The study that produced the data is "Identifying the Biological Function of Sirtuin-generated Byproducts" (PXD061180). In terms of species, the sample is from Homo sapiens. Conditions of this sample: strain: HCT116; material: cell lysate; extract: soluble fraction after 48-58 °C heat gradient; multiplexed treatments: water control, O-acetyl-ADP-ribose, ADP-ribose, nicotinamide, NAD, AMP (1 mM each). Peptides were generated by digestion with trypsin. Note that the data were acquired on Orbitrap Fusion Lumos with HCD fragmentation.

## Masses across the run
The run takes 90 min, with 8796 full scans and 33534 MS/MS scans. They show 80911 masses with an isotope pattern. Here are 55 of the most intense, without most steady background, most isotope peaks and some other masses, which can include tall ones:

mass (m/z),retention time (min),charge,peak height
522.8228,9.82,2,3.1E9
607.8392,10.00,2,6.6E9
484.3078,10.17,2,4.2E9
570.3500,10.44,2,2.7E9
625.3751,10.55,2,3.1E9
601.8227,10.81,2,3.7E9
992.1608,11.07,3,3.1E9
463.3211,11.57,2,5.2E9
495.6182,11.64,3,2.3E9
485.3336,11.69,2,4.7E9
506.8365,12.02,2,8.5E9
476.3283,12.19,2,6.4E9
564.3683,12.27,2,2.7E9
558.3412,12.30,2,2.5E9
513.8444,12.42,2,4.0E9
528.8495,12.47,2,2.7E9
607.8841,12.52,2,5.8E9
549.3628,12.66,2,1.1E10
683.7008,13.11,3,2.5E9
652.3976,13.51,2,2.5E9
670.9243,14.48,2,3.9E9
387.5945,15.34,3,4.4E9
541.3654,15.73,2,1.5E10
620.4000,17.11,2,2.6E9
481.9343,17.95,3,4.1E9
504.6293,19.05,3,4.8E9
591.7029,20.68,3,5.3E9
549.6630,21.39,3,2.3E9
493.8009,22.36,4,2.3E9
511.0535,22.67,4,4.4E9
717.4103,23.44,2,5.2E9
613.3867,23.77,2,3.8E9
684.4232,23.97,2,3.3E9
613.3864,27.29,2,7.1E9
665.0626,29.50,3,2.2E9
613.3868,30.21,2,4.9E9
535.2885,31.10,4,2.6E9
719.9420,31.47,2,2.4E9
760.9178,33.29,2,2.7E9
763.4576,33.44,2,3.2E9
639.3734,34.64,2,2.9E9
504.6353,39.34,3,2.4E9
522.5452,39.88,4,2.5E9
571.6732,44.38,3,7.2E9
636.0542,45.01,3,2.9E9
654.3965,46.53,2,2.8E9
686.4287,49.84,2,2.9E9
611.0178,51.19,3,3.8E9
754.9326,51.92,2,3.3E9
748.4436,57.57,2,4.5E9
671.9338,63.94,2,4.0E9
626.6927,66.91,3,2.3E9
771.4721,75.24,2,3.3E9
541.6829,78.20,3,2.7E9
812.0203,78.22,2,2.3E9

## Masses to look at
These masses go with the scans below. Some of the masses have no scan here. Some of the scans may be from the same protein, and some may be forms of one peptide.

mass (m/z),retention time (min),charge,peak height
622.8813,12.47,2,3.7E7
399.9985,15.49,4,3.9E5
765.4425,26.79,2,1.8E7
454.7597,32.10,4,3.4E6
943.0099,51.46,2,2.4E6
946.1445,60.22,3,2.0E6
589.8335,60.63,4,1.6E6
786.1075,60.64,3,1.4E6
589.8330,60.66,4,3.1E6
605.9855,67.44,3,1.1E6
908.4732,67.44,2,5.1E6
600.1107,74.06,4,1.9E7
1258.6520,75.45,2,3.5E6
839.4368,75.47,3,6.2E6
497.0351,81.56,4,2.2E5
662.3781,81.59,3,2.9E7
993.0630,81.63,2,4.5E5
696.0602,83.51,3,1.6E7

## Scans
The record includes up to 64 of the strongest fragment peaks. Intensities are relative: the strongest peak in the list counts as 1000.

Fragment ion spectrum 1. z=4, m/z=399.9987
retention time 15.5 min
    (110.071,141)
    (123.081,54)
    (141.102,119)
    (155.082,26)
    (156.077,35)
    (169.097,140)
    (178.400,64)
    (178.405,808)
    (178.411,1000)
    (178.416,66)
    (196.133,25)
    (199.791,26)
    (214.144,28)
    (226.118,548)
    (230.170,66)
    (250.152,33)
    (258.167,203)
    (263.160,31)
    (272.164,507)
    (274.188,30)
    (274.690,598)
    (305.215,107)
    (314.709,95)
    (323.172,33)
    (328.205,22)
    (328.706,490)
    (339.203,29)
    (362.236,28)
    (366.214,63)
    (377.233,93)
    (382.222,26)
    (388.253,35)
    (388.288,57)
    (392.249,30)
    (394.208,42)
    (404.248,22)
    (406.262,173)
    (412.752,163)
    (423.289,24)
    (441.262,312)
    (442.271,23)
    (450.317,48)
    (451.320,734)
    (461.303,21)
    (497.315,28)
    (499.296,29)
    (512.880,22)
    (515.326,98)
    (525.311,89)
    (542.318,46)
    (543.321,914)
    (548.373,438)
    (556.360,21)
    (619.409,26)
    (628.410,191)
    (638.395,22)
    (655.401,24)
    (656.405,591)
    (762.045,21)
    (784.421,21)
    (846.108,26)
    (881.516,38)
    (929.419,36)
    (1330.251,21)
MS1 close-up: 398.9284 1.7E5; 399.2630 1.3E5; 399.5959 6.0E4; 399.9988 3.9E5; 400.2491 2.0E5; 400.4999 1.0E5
Ions assigned:
- y1, 451.320
- y2, 548.373
- y2 2+, 274.690
- y3, 619.409
- b1, 406.262
- b2, 543.321
- b2 2+, 272.164
- b3, 656.405
- b3 2+, 328.706
- b4 2+, 377.233
- b5 2+, 412.752
- b6, 881.516
- b6 2+, 441.262
- b8 2+, 525.311
- b2-H2O 2+, 263.160
- b3-H2O, 638.395
- a2, 515.326
- a3, 628.410
- internal PA-CO, 141.102
- internal GP, 155.082
- internal PA, 169.097
- internal PAG, 226.118
- internal PAGP, 323.172
- internal LPAG, 339.203
- internal PAGPA, 394.208
- imm. H, 110.071
- tag ion, 305.215
Ranked matches:
* [+304.2071]-THLPAGPAPK[+304.2071] (almost certain)

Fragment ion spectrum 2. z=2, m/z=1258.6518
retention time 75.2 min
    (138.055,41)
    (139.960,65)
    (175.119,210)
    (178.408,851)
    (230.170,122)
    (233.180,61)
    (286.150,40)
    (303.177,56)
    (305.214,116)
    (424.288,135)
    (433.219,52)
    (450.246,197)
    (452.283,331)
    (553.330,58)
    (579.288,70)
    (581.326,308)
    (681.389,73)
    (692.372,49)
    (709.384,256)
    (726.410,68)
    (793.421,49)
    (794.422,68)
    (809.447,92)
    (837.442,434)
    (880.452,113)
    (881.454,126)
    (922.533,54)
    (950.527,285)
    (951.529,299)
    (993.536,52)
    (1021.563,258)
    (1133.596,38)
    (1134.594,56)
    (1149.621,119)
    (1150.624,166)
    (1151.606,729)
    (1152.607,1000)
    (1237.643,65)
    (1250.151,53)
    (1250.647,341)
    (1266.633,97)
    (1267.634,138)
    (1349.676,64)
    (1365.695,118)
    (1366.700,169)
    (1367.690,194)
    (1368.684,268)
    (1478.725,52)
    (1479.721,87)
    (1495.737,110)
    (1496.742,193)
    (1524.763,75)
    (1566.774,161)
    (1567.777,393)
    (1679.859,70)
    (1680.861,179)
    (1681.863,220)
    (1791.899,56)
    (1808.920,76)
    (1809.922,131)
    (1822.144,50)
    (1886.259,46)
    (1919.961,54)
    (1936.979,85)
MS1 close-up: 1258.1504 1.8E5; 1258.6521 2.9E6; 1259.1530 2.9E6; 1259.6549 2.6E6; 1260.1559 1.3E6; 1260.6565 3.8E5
Ions assigned:
- y1, 175.119
- y2, 303.177
- y3, 450.246
- y4, 579.288
- y5, 692.372
- y6, 793.421
- y7, 880.452
- y8, 993.536
- y10, 1151.606
- y11, 1266.633
- y12, 1367.690
- y13, 1495.737
- y14, 1566.774
- y15, 1679.859
- b1, 452.283
- b2, 581.326
- b3, 709.384
- b4, 837.442
- b5, 950.527
- b6, 1021.563
- b7, 1149.621
- b9, 1365.695
- y2-NH3, 286.150
- y3-NH3, 433.219
- y10-H2O, 1133.596
- y12-H2O, 1349.676
- a1, 424.288
- a2, 553.330
- a3, 681.389
- a4, 809.447
- a5, 922.533
- tag ion, 305.214
- y7 iso1, 881.454
- b5 iso1, 951.529
- b7 iso1, 1150.624
- y10 iso1, 1152.607
- y11 iso1, 1267.634
- b9 iso1, 1366.700
- y12 iso1, 1368.684
- y13 iso1, 1496.742
Ranked matches:
* [+304.2071]-FEQQLAQTDGTLSTLEFQR (almost certain)

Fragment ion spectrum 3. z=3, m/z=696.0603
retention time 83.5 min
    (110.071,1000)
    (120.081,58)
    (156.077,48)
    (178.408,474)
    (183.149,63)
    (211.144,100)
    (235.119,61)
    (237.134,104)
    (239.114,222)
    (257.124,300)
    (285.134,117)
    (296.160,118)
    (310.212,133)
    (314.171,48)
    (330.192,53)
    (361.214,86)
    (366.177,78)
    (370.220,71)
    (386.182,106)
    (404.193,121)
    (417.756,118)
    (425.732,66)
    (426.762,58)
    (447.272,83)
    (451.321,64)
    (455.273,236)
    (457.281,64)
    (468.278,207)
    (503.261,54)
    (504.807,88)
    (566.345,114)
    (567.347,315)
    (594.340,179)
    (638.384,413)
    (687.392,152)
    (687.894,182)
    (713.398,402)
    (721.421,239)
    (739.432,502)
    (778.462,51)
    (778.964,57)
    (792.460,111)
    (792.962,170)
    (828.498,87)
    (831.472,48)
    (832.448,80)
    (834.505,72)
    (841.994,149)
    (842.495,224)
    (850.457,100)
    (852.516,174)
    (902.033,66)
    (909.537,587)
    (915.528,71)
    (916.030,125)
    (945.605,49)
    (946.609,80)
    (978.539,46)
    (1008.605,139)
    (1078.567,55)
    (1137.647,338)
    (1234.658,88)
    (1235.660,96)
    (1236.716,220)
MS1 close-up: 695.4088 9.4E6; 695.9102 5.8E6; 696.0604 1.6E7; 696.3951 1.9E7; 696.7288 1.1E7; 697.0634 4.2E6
Ions assigned:
- y2, 257.124
- y3, 404.193
- y4, 503.261
- y6, 713.398
- y7, 850.457
- y7 2+, 425.732
- y9, 1078.567
- y11, 1234.658
- b1, 468.278
- b2, 567.347
- b3, 638.384
- b4, 739.432
- b5, 852.516
- b6, 909.537
- b7, 1008.605
- b8, 1137.647
- b9, 1236.716
- b10 2+, 687.392
- b12 2+, 792.460
- b13 2+, 841.994
- b14 2+, 915.528
- y2-H2O, 239.114
- y3-H2O, 386.182
- y7-H2O, 832.448
- b4-H2O, 721.421
- b5-H2O, 834.505
- internal PL-CO, 183.149
- internal PL, 211.144
- internal HP, 235.119
- internal VH, 237.134
- internal FH, 285.134
- internal PLV, 310.212
- internal EVH, 366.177
- internal VHPL, 447.272
- internal PLVF, 457.281
- internal PLVFH, 594.340
- imm. H, 110.071
- imm. F, 120.081
- b10 2+ iso1, 687.894
- b12 2+ iso1, 792.962
- b13 2+ iso1, 842.495
- b14 2+ iso1, 916.030
- y11 iso1, 1235.660
Ranked matches:
* [+304.2071]-YVATLGVEVHPLVFHT (almost certain)

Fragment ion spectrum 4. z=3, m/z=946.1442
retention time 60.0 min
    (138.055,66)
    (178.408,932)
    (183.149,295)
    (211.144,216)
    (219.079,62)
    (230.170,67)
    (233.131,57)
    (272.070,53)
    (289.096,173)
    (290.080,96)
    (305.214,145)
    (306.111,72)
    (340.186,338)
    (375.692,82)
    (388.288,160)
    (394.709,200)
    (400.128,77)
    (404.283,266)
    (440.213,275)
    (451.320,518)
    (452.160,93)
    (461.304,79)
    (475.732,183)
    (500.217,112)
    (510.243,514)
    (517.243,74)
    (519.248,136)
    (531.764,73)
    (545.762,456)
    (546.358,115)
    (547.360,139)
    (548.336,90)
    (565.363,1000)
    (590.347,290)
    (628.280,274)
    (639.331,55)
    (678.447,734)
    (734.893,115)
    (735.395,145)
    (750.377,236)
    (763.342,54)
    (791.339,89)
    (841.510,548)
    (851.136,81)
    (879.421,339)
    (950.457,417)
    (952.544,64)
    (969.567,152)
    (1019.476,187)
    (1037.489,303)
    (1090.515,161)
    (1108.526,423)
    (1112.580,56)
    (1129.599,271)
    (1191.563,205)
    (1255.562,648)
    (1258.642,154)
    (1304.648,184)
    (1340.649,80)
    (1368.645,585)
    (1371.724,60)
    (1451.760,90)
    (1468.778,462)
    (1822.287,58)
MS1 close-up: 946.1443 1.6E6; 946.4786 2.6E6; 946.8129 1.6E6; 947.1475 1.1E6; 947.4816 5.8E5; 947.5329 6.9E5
Ions assigned:
- y1, 451.320
- y2, 565.363
- y3, 678.447
- y4, 841.510
- y5, 969.567
- y6, 1129.599
- y7, 1258.642
- y8, 1371.724
- y9, 1468.778
- y9 2+, 734.893
- b1, 404.283
- b2, 461.304
- b3, 590.347
- b4, 750.377
- b5, 879.421
- b6, 950.457
- b7, 1037.489
- b8, 1108.526
- b9, 1255.562
- b10, 1368.645
- y2-NH3, 548.336
- y5-NH3, 952.544
- y6-NH3, 1112.580
- y9-NH3, 1451.760
- b7-H2O, 1019.476
- b8-H2O, 1090.515
- b9-CH4SO, 1191.563
- b10-CH4SO, 1304.648
- a10, 1340.649
- internal LP-CO, 183.149
- internal LP, 211.144
- internal AM[+15.9949], 219.079
- internal EC[+57.0215]-H2O, 272.070
- internal C[+57.0215]Q, 289.096
- internal EC[+57.0215], 290.080
- internal SAM[+15.9949], 306.111
- internal PLE, 340.186
- internal C[+57.0215]QY, 452.160
- internal PLEC[+57.0215], 500.217
- internal PLEC[+57.0215]Q, 628.280
- internal PLEC[+57.0215]QY, 791.339
- tag ion, 305.214
- y9 2+ iso1, 735.395
Ranked matches:
* [+304.2071]-VGEC[+57.0215]EASAM[+15.9949]LPLEC[+57.0215]QYLNK[+304.2071] (almost certain)

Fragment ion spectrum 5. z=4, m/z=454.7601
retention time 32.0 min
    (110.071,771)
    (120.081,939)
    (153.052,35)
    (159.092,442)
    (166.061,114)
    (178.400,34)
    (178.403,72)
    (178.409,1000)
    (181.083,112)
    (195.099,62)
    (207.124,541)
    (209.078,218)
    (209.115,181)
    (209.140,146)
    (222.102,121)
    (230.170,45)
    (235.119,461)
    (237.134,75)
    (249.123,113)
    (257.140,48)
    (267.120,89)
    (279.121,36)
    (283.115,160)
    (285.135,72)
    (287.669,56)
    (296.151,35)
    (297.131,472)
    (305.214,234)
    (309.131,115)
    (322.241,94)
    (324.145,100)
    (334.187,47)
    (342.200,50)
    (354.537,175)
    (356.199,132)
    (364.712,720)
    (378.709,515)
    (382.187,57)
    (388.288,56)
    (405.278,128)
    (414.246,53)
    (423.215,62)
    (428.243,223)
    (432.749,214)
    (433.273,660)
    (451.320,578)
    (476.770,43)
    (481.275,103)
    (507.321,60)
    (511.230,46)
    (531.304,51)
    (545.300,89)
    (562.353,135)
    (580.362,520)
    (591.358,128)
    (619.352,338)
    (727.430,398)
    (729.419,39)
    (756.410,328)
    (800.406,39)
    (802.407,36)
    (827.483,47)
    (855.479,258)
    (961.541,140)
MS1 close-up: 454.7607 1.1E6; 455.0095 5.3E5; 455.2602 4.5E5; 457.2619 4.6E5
Ions assigned:
- y1, 451.320
- y2, 580.362
- y3, 727.430
- y4 2+, 432.749
- y5, 961.541
- y5 2+, 481.275
- b1, 433.273
- b2, 619.352
- b3, 756.410
- b3 2+, 378.709
- b4, 855.479
- b4 2+, 428.243
- b5 2+, 476.770
- b6 2+, 545.300
- y2-H2O, 562.353
- a1, 405.278
- a2, 591.358
- a4, 827.483
- internal PH-CO, 207.124
- internal HV-CO, 209.140
- internal PH, 235.119
- internal HV, 237.134
- internal HF-CO, 257.140
- internal HF, 285.135
- internal WH-CO, 296.151
- internal WH, 324.145
- internal HVP, 334.187
- internal PHF, 382.187
- internal WHV, 423.215
- internal PHFE, 511.230
- imm. H, 110.071
- imm. F, 120.081
- imm. W, 159.092
- tag ion, 305.214
Ranked matches:
* [+304.2071]-QWHVPHFEK[+304.2071] (almost certain)

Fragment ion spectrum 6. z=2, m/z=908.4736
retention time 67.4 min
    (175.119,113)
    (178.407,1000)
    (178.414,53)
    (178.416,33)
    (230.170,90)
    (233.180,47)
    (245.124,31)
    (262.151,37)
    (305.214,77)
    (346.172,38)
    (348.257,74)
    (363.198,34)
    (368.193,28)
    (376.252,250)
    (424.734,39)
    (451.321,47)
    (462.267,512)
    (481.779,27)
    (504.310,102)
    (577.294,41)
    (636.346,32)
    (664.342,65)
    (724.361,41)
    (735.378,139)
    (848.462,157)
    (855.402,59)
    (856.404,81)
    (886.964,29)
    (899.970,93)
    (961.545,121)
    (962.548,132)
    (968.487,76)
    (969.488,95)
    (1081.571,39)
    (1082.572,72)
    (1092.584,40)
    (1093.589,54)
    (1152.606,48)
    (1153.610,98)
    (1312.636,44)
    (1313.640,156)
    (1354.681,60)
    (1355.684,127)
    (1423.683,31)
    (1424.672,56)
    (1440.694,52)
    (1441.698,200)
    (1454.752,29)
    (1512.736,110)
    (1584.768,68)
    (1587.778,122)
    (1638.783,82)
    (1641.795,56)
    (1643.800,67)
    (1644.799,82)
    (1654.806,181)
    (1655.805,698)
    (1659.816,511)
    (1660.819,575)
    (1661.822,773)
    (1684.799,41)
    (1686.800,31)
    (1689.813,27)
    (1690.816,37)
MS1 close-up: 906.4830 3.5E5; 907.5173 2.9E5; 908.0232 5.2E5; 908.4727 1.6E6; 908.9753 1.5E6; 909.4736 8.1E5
Ions assigned:
- y1, 175.119
- y2, 262.151
- y3, 363.198
- y4, 462.267
- y5, 577.294
- y6, 724.361
- y7, 855.402
- y8, 968.487
- y9, 1081.571
- y10, 1152.606
- y11, 1312.636
- y12, 1440.694
- b1, 376.252
- b2, 504.310
- b3, 664.342
- b4, 735.378
- b5, 848.462
- b6, 961.545
- b7, 1092.584
- b9, 1354.681
- y2-NH3, 245.124
- y3-NH3, 346.172
- a1, 348.257
- a3, 636.346
- tag ion, 305.214
- b6 iso1, 962.548
- b7 iso1, 1093.589
Ranked matches:
* [+304.2071]-AQC[+57.0215]AIIMFDVTSR (almost certain)

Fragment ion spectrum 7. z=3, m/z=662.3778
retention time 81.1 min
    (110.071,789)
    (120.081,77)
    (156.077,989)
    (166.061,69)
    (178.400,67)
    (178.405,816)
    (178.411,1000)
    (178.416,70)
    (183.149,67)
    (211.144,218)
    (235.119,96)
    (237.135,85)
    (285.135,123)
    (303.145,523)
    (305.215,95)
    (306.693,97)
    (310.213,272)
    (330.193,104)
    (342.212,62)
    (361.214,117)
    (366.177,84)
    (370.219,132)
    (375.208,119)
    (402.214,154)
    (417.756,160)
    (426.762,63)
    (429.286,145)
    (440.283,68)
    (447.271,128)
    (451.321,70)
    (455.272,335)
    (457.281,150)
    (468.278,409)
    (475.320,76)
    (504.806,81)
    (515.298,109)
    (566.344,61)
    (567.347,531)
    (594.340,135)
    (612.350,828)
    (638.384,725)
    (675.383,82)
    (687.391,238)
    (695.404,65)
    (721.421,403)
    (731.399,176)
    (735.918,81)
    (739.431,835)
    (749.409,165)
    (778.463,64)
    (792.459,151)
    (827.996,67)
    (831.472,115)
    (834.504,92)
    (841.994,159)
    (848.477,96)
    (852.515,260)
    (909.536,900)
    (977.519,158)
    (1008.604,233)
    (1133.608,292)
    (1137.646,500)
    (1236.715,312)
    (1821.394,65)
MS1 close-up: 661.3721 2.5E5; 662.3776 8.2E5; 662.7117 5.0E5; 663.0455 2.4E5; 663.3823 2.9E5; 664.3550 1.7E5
Compared with scan 3, the neutral mass is about 101.05 Da lighter. Recurring here: scan 3's b5, b6, b7, b8, b9, b10 2+, b12 2+ and b13 2+. Moved by the same mass: that scan's y2 to 156.077 (y1 here), y3 to 303.145 (y2 here), y4 to 402.214 (y3 here), y6 to 612.350 (y5 here), y7 to 749.409 (y6 here).
Ions assigned:
- y1, 156.077
- y2, 303.145
- y3, 402.214
- y4, 515.298
- y5, 612.350
- y6, 749.409
- y6 2+, 375.208
- y7, 848.477
- y8, 977.519
- y10, 1133.608
- b1, 468.278
- b2, 567.347
- b3, 638.384
- b4, 739.431
- b5, 852.515
- b6, 909.536
- b7, 1008.604
- b8, 1137.646
- b9, 1236.715
- b10 2+, 687.391
- b11 2+, 735.918
- b12 2+, 792.459
- b13 2+, 841.994
- y2-H2O, 285.135
- b4-H2O, 721.421
- b5-H2O, 834.504
- a1, 440.283
- internal PL-CO, 183.149
- internal PL, 211.144
- internal HP, 235.119
- internal VH, 237.135
- internal PLV, 310.213
- internal EVH, 366.177
- internal VHPL, 447.271
- internal PLVF, 457.281
- imm. H, 110.071
- imm. F, 120.081
- tag ion, 305.215
Ranked matches:
* [+304.2071]-YVATLGVEVHPLVFH (almost certain)

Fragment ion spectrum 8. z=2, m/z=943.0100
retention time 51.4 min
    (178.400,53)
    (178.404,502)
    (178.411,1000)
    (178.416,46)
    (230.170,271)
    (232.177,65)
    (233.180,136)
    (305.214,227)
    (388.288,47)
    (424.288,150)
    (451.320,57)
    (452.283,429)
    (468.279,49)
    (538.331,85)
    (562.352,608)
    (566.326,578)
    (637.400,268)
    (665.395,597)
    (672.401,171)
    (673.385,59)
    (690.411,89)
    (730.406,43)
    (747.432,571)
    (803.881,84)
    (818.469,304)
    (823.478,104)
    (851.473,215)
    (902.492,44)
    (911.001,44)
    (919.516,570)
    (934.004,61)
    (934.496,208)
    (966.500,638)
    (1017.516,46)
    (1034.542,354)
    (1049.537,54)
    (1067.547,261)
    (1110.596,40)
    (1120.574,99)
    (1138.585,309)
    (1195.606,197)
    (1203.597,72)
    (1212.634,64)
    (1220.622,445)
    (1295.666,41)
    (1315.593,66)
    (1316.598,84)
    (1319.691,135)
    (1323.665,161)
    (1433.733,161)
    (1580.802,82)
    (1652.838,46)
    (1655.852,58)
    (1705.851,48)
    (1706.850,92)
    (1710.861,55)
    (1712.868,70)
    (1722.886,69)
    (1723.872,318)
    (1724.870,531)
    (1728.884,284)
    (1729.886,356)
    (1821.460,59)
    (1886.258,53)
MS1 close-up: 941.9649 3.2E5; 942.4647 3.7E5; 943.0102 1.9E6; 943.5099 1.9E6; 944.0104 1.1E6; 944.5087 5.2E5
Ions assigned:
- y1, 451.320
- y2, 562.352
- y3, 690.411
- y4, 747.432
- y5, 818.469
- y6, 919.516
- y7, 1034.542
- y8, 1220.622
- y9, 1319.691
- y10, 1433.733
- b1, 452.283
- b2, 566.326
- b3, 665.395
- b4, 851.473
- b5, 966.500
- b6, 1067.547
- b7, 1138.585
- b8, 1195.606
- b9, 1323.665
- y3-H2O, 672.401
- y3-NH3, 673.385
- y4-NH3, 730.406
- y6-NH3, 902.492
- y7-NH3, 1017.516
- y8-NH3, 1203.597
- b6-H2O, 1049.537
- b7-H2O, 1120.574
- a1, 424.288
- a2, 538.331
- a3, 637.400
- a4, 823.478
- a7, 1110.596
- a9, 1295.666
- parent-H2O 2+, 934.004
- parent-NH3 2+, 934.496
- tag ion, 305.214
Ranked matches:
* [+304.2071]-FNVWDTAGQE[-18.0106]K[+304.2071] (highly likely)

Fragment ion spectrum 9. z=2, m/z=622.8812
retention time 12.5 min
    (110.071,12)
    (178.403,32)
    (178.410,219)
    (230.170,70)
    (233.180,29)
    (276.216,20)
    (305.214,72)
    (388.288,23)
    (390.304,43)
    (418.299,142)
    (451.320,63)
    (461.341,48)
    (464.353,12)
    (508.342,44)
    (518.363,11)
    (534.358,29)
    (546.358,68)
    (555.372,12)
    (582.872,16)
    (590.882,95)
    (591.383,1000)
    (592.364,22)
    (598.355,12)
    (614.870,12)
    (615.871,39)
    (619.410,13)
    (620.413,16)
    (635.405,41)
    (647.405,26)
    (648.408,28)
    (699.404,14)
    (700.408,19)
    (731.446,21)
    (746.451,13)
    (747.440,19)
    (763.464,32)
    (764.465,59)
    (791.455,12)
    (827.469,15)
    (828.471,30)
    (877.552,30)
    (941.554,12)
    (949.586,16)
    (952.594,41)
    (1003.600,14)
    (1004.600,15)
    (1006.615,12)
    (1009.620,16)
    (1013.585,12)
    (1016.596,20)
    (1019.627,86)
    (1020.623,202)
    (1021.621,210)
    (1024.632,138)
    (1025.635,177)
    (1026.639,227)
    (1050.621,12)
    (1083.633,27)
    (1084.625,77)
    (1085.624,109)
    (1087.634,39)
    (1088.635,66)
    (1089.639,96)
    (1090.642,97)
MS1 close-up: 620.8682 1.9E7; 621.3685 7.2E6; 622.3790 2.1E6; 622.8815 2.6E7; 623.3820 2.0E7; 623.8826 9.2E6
Ions assigned: none
Ranked matches: unknown

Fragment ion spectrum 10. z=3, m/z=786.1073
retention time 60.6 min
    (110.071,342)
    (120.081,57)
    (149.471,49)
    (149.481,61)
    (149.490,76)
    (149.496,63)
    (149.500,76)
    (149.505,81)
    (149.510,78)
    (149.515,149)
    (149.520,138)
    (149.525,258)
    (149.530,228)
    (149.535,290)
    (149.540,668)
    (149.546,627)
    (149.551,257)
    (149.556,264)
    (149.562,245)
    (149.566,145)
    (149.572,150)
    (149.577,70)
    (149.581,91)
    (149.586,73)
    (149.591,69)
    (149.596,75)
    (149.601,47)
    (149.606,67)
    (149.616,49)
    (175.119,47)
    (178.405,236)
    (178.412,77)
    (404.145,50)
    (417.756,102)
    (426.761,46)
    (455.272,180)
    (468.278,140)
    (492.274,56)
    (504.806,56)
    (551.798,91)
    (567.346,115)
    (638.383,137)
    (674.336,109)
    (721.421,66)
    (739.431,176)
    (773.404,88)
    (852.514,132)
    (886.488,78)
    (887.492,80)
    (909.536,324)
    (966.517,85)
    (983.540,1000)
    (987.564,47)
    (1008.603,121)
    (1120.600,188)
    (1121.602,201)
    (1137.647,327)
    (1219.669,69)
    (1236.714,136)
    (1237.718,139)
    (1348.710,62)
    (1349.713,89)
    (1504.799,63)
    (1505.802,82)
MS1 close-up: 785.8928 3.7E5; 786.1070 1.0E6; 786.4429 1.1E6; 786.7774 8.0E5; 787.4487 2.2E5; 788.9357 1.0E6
Against scan 3, the neutral mass is about 270.14 Da heavier. Recurring here: that scan's b2, b3, b4, b5, b6, b7, b8 and b9. Moved by the same mass: scan 3's y3 to 674.336 (y5 here), y4 to 773.404 (y6 here), y6 to 983.540 (y8 here), y7 to 1120.600 (y9 here), y9 to 1348.710 (y11 here).
Ions assigned:
- y1, 175.119
- y5, 674.336
- y6, 773.404
- y7, 886.488
- y8, 983.540
- y8 2+, 492.274
- y9, 1120.600
- y10, 1219.669
- y11, 1348.710
- y13, 1504.799
- b1, 468.278
- b2, 567.346
- b3, 638.383
- b4, 739.431
- b5, 852.514
- b6, 909.536
- b7, 1008.603
- b8, 1137.647
- b9, 1236.714
- y8-NH3, 966.517
- y9-H2O 2+, 551.798
- b4-H2O, 721.421
- imm. H, 110.071
- imm. F, 120.081
- y7 iso1, 887.492
- y9 iso1, 1121.602
- b9 iso1, 1237.718
- y11 iso1, 1349.713
- y13 iso1, 1505.802
Ranked matches:
* [+304.2071]-YVATLGVEVHPLVFHTNR (almost certain)

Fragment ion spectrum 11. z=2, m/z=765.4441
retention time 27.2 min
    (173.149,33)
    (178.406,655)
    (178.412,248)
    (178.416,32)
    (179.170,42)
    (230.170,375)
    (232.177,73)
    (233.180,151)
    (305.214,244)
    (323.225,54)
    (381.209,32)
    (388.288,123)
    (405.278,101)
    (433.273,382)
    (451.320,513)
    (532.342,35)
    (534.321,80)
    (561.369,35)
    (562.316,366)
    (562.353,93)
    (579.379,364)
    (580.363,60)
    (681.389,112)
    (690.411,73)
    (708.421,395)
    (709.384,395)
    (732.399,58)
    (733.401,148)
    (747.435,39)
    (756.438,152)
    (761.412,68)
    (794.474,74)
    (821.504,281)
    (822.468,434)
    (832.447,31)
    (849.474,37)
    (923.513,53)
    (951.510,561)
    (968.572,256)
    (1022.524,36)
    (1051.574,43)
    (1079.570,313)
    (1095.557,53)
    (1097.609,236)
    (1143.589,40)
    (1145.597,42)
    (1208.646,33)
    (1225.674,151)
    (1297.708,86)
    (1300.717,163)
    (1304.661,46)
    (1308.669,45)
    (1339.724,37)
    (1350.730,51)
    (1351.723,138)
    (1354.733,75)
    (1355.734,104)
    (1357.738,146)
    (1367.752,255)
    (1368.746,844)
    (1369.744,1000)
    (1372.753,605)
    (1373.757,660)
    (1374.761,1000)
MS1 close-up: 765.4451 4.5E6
Ions assigned:
- y1, 451.320
- y2, 579.379
- y3, 708.421
- y4, 821.504
- y5, 968.572
- y6, 1097.609
- b1, 433.273
- b2, 562.316
- b3, 709.384
- b4, 822.468
- b5, 951.510
- b6, 1079.570
- y2-H2O, 561.369
- y2-NH3, 562.353
- y3-H2O, 690.411
- a1, 405.278
- a2, 534.321
- a3, 681.389
- a4, 794.474
- a5, 923.513
- a6, 1051.574
- parent-H2O 2+, 756.438
- tag ion, 305.214
Ranked matches:
* [+304.2071]-QEFLEQK[+304.2071] (almost certain)

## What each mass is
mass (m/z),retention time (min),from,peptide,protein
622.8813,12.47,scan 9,not assigned,-
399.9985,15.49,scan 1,[+304.2071]-THLPAGPAPK[+304.2071],CHMP4A
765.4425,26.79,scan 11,[+304.2071]-QEFLEQK[+304.2071],CHMP4A
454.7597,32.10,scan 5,[+304.2071]-QWHVPHFEK[+304.2071],SPATA20
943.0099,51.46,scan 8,[+304.2071]-FNVWDTAGQE[-18.0106]K[+304.2071],RAN
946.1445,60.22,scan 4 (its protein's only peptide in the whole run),[+304.2071]-VGEC[+57.0215]EASAM[+15.9949]LPLEC[+57.0215]QYLNK[+304.2071],NELFA (rests on one peptide)
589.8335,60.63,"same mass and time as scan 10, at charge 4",[+304.2071]-YVATLGVEVHPLVFHTNR,RAN
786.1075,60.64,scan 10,[+304.2071]-YVATLGVEVHPLVFHTNR,RAN
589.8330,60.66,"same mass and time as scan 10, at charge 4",[+304.2071]-YVATLGVEVHPLVFHTNR,RAN
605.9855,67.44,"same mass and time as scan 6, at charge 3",[+304.2071]-AQC[+57.0215]AIIMFDVTSR,RAN
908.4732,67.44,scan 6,[+304.2071]-AQC[+57.0215]AIIMFDVTSR,RAN
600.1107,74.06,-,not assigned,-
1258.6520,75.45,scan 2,[+304.2071]-FEQQLAQTDGTLSTLEFQR,CHMP4A
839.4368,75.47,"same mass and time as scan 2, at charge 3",[+304.2071]-FEQQLAQTDGTLSTLEFQR,CHMP4A
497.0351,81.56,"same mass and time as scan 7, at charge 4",[+304.2071]-YVATLGVEVHPLVFH,RAN
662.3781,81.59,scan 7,[+304.2071]-YVATLGVEVHPLVFH,RAN
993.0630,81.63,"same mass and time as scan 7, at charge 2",[+304.2071]-YVATLGVEVHPLVFH,RAN
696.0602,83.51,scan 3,[+304.2071]-YVATLGVEVHPLVFHT,RAN

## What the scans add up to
- Scans 1, 2 and 11: 3 peptides of Charged multivesicular body protein 4a (CHMP4A, Q9BY43). These scans cover residues 37-43, 72-90 and 197-206 of its 222 residues.
- Scans 3, 6, 7, 8 and 10: 5 peptides of GTP-binding nuclear protein Ran (RAN, P62826). These scans cover residues 39-56, 61-71 and 83-95 of its 216 residues.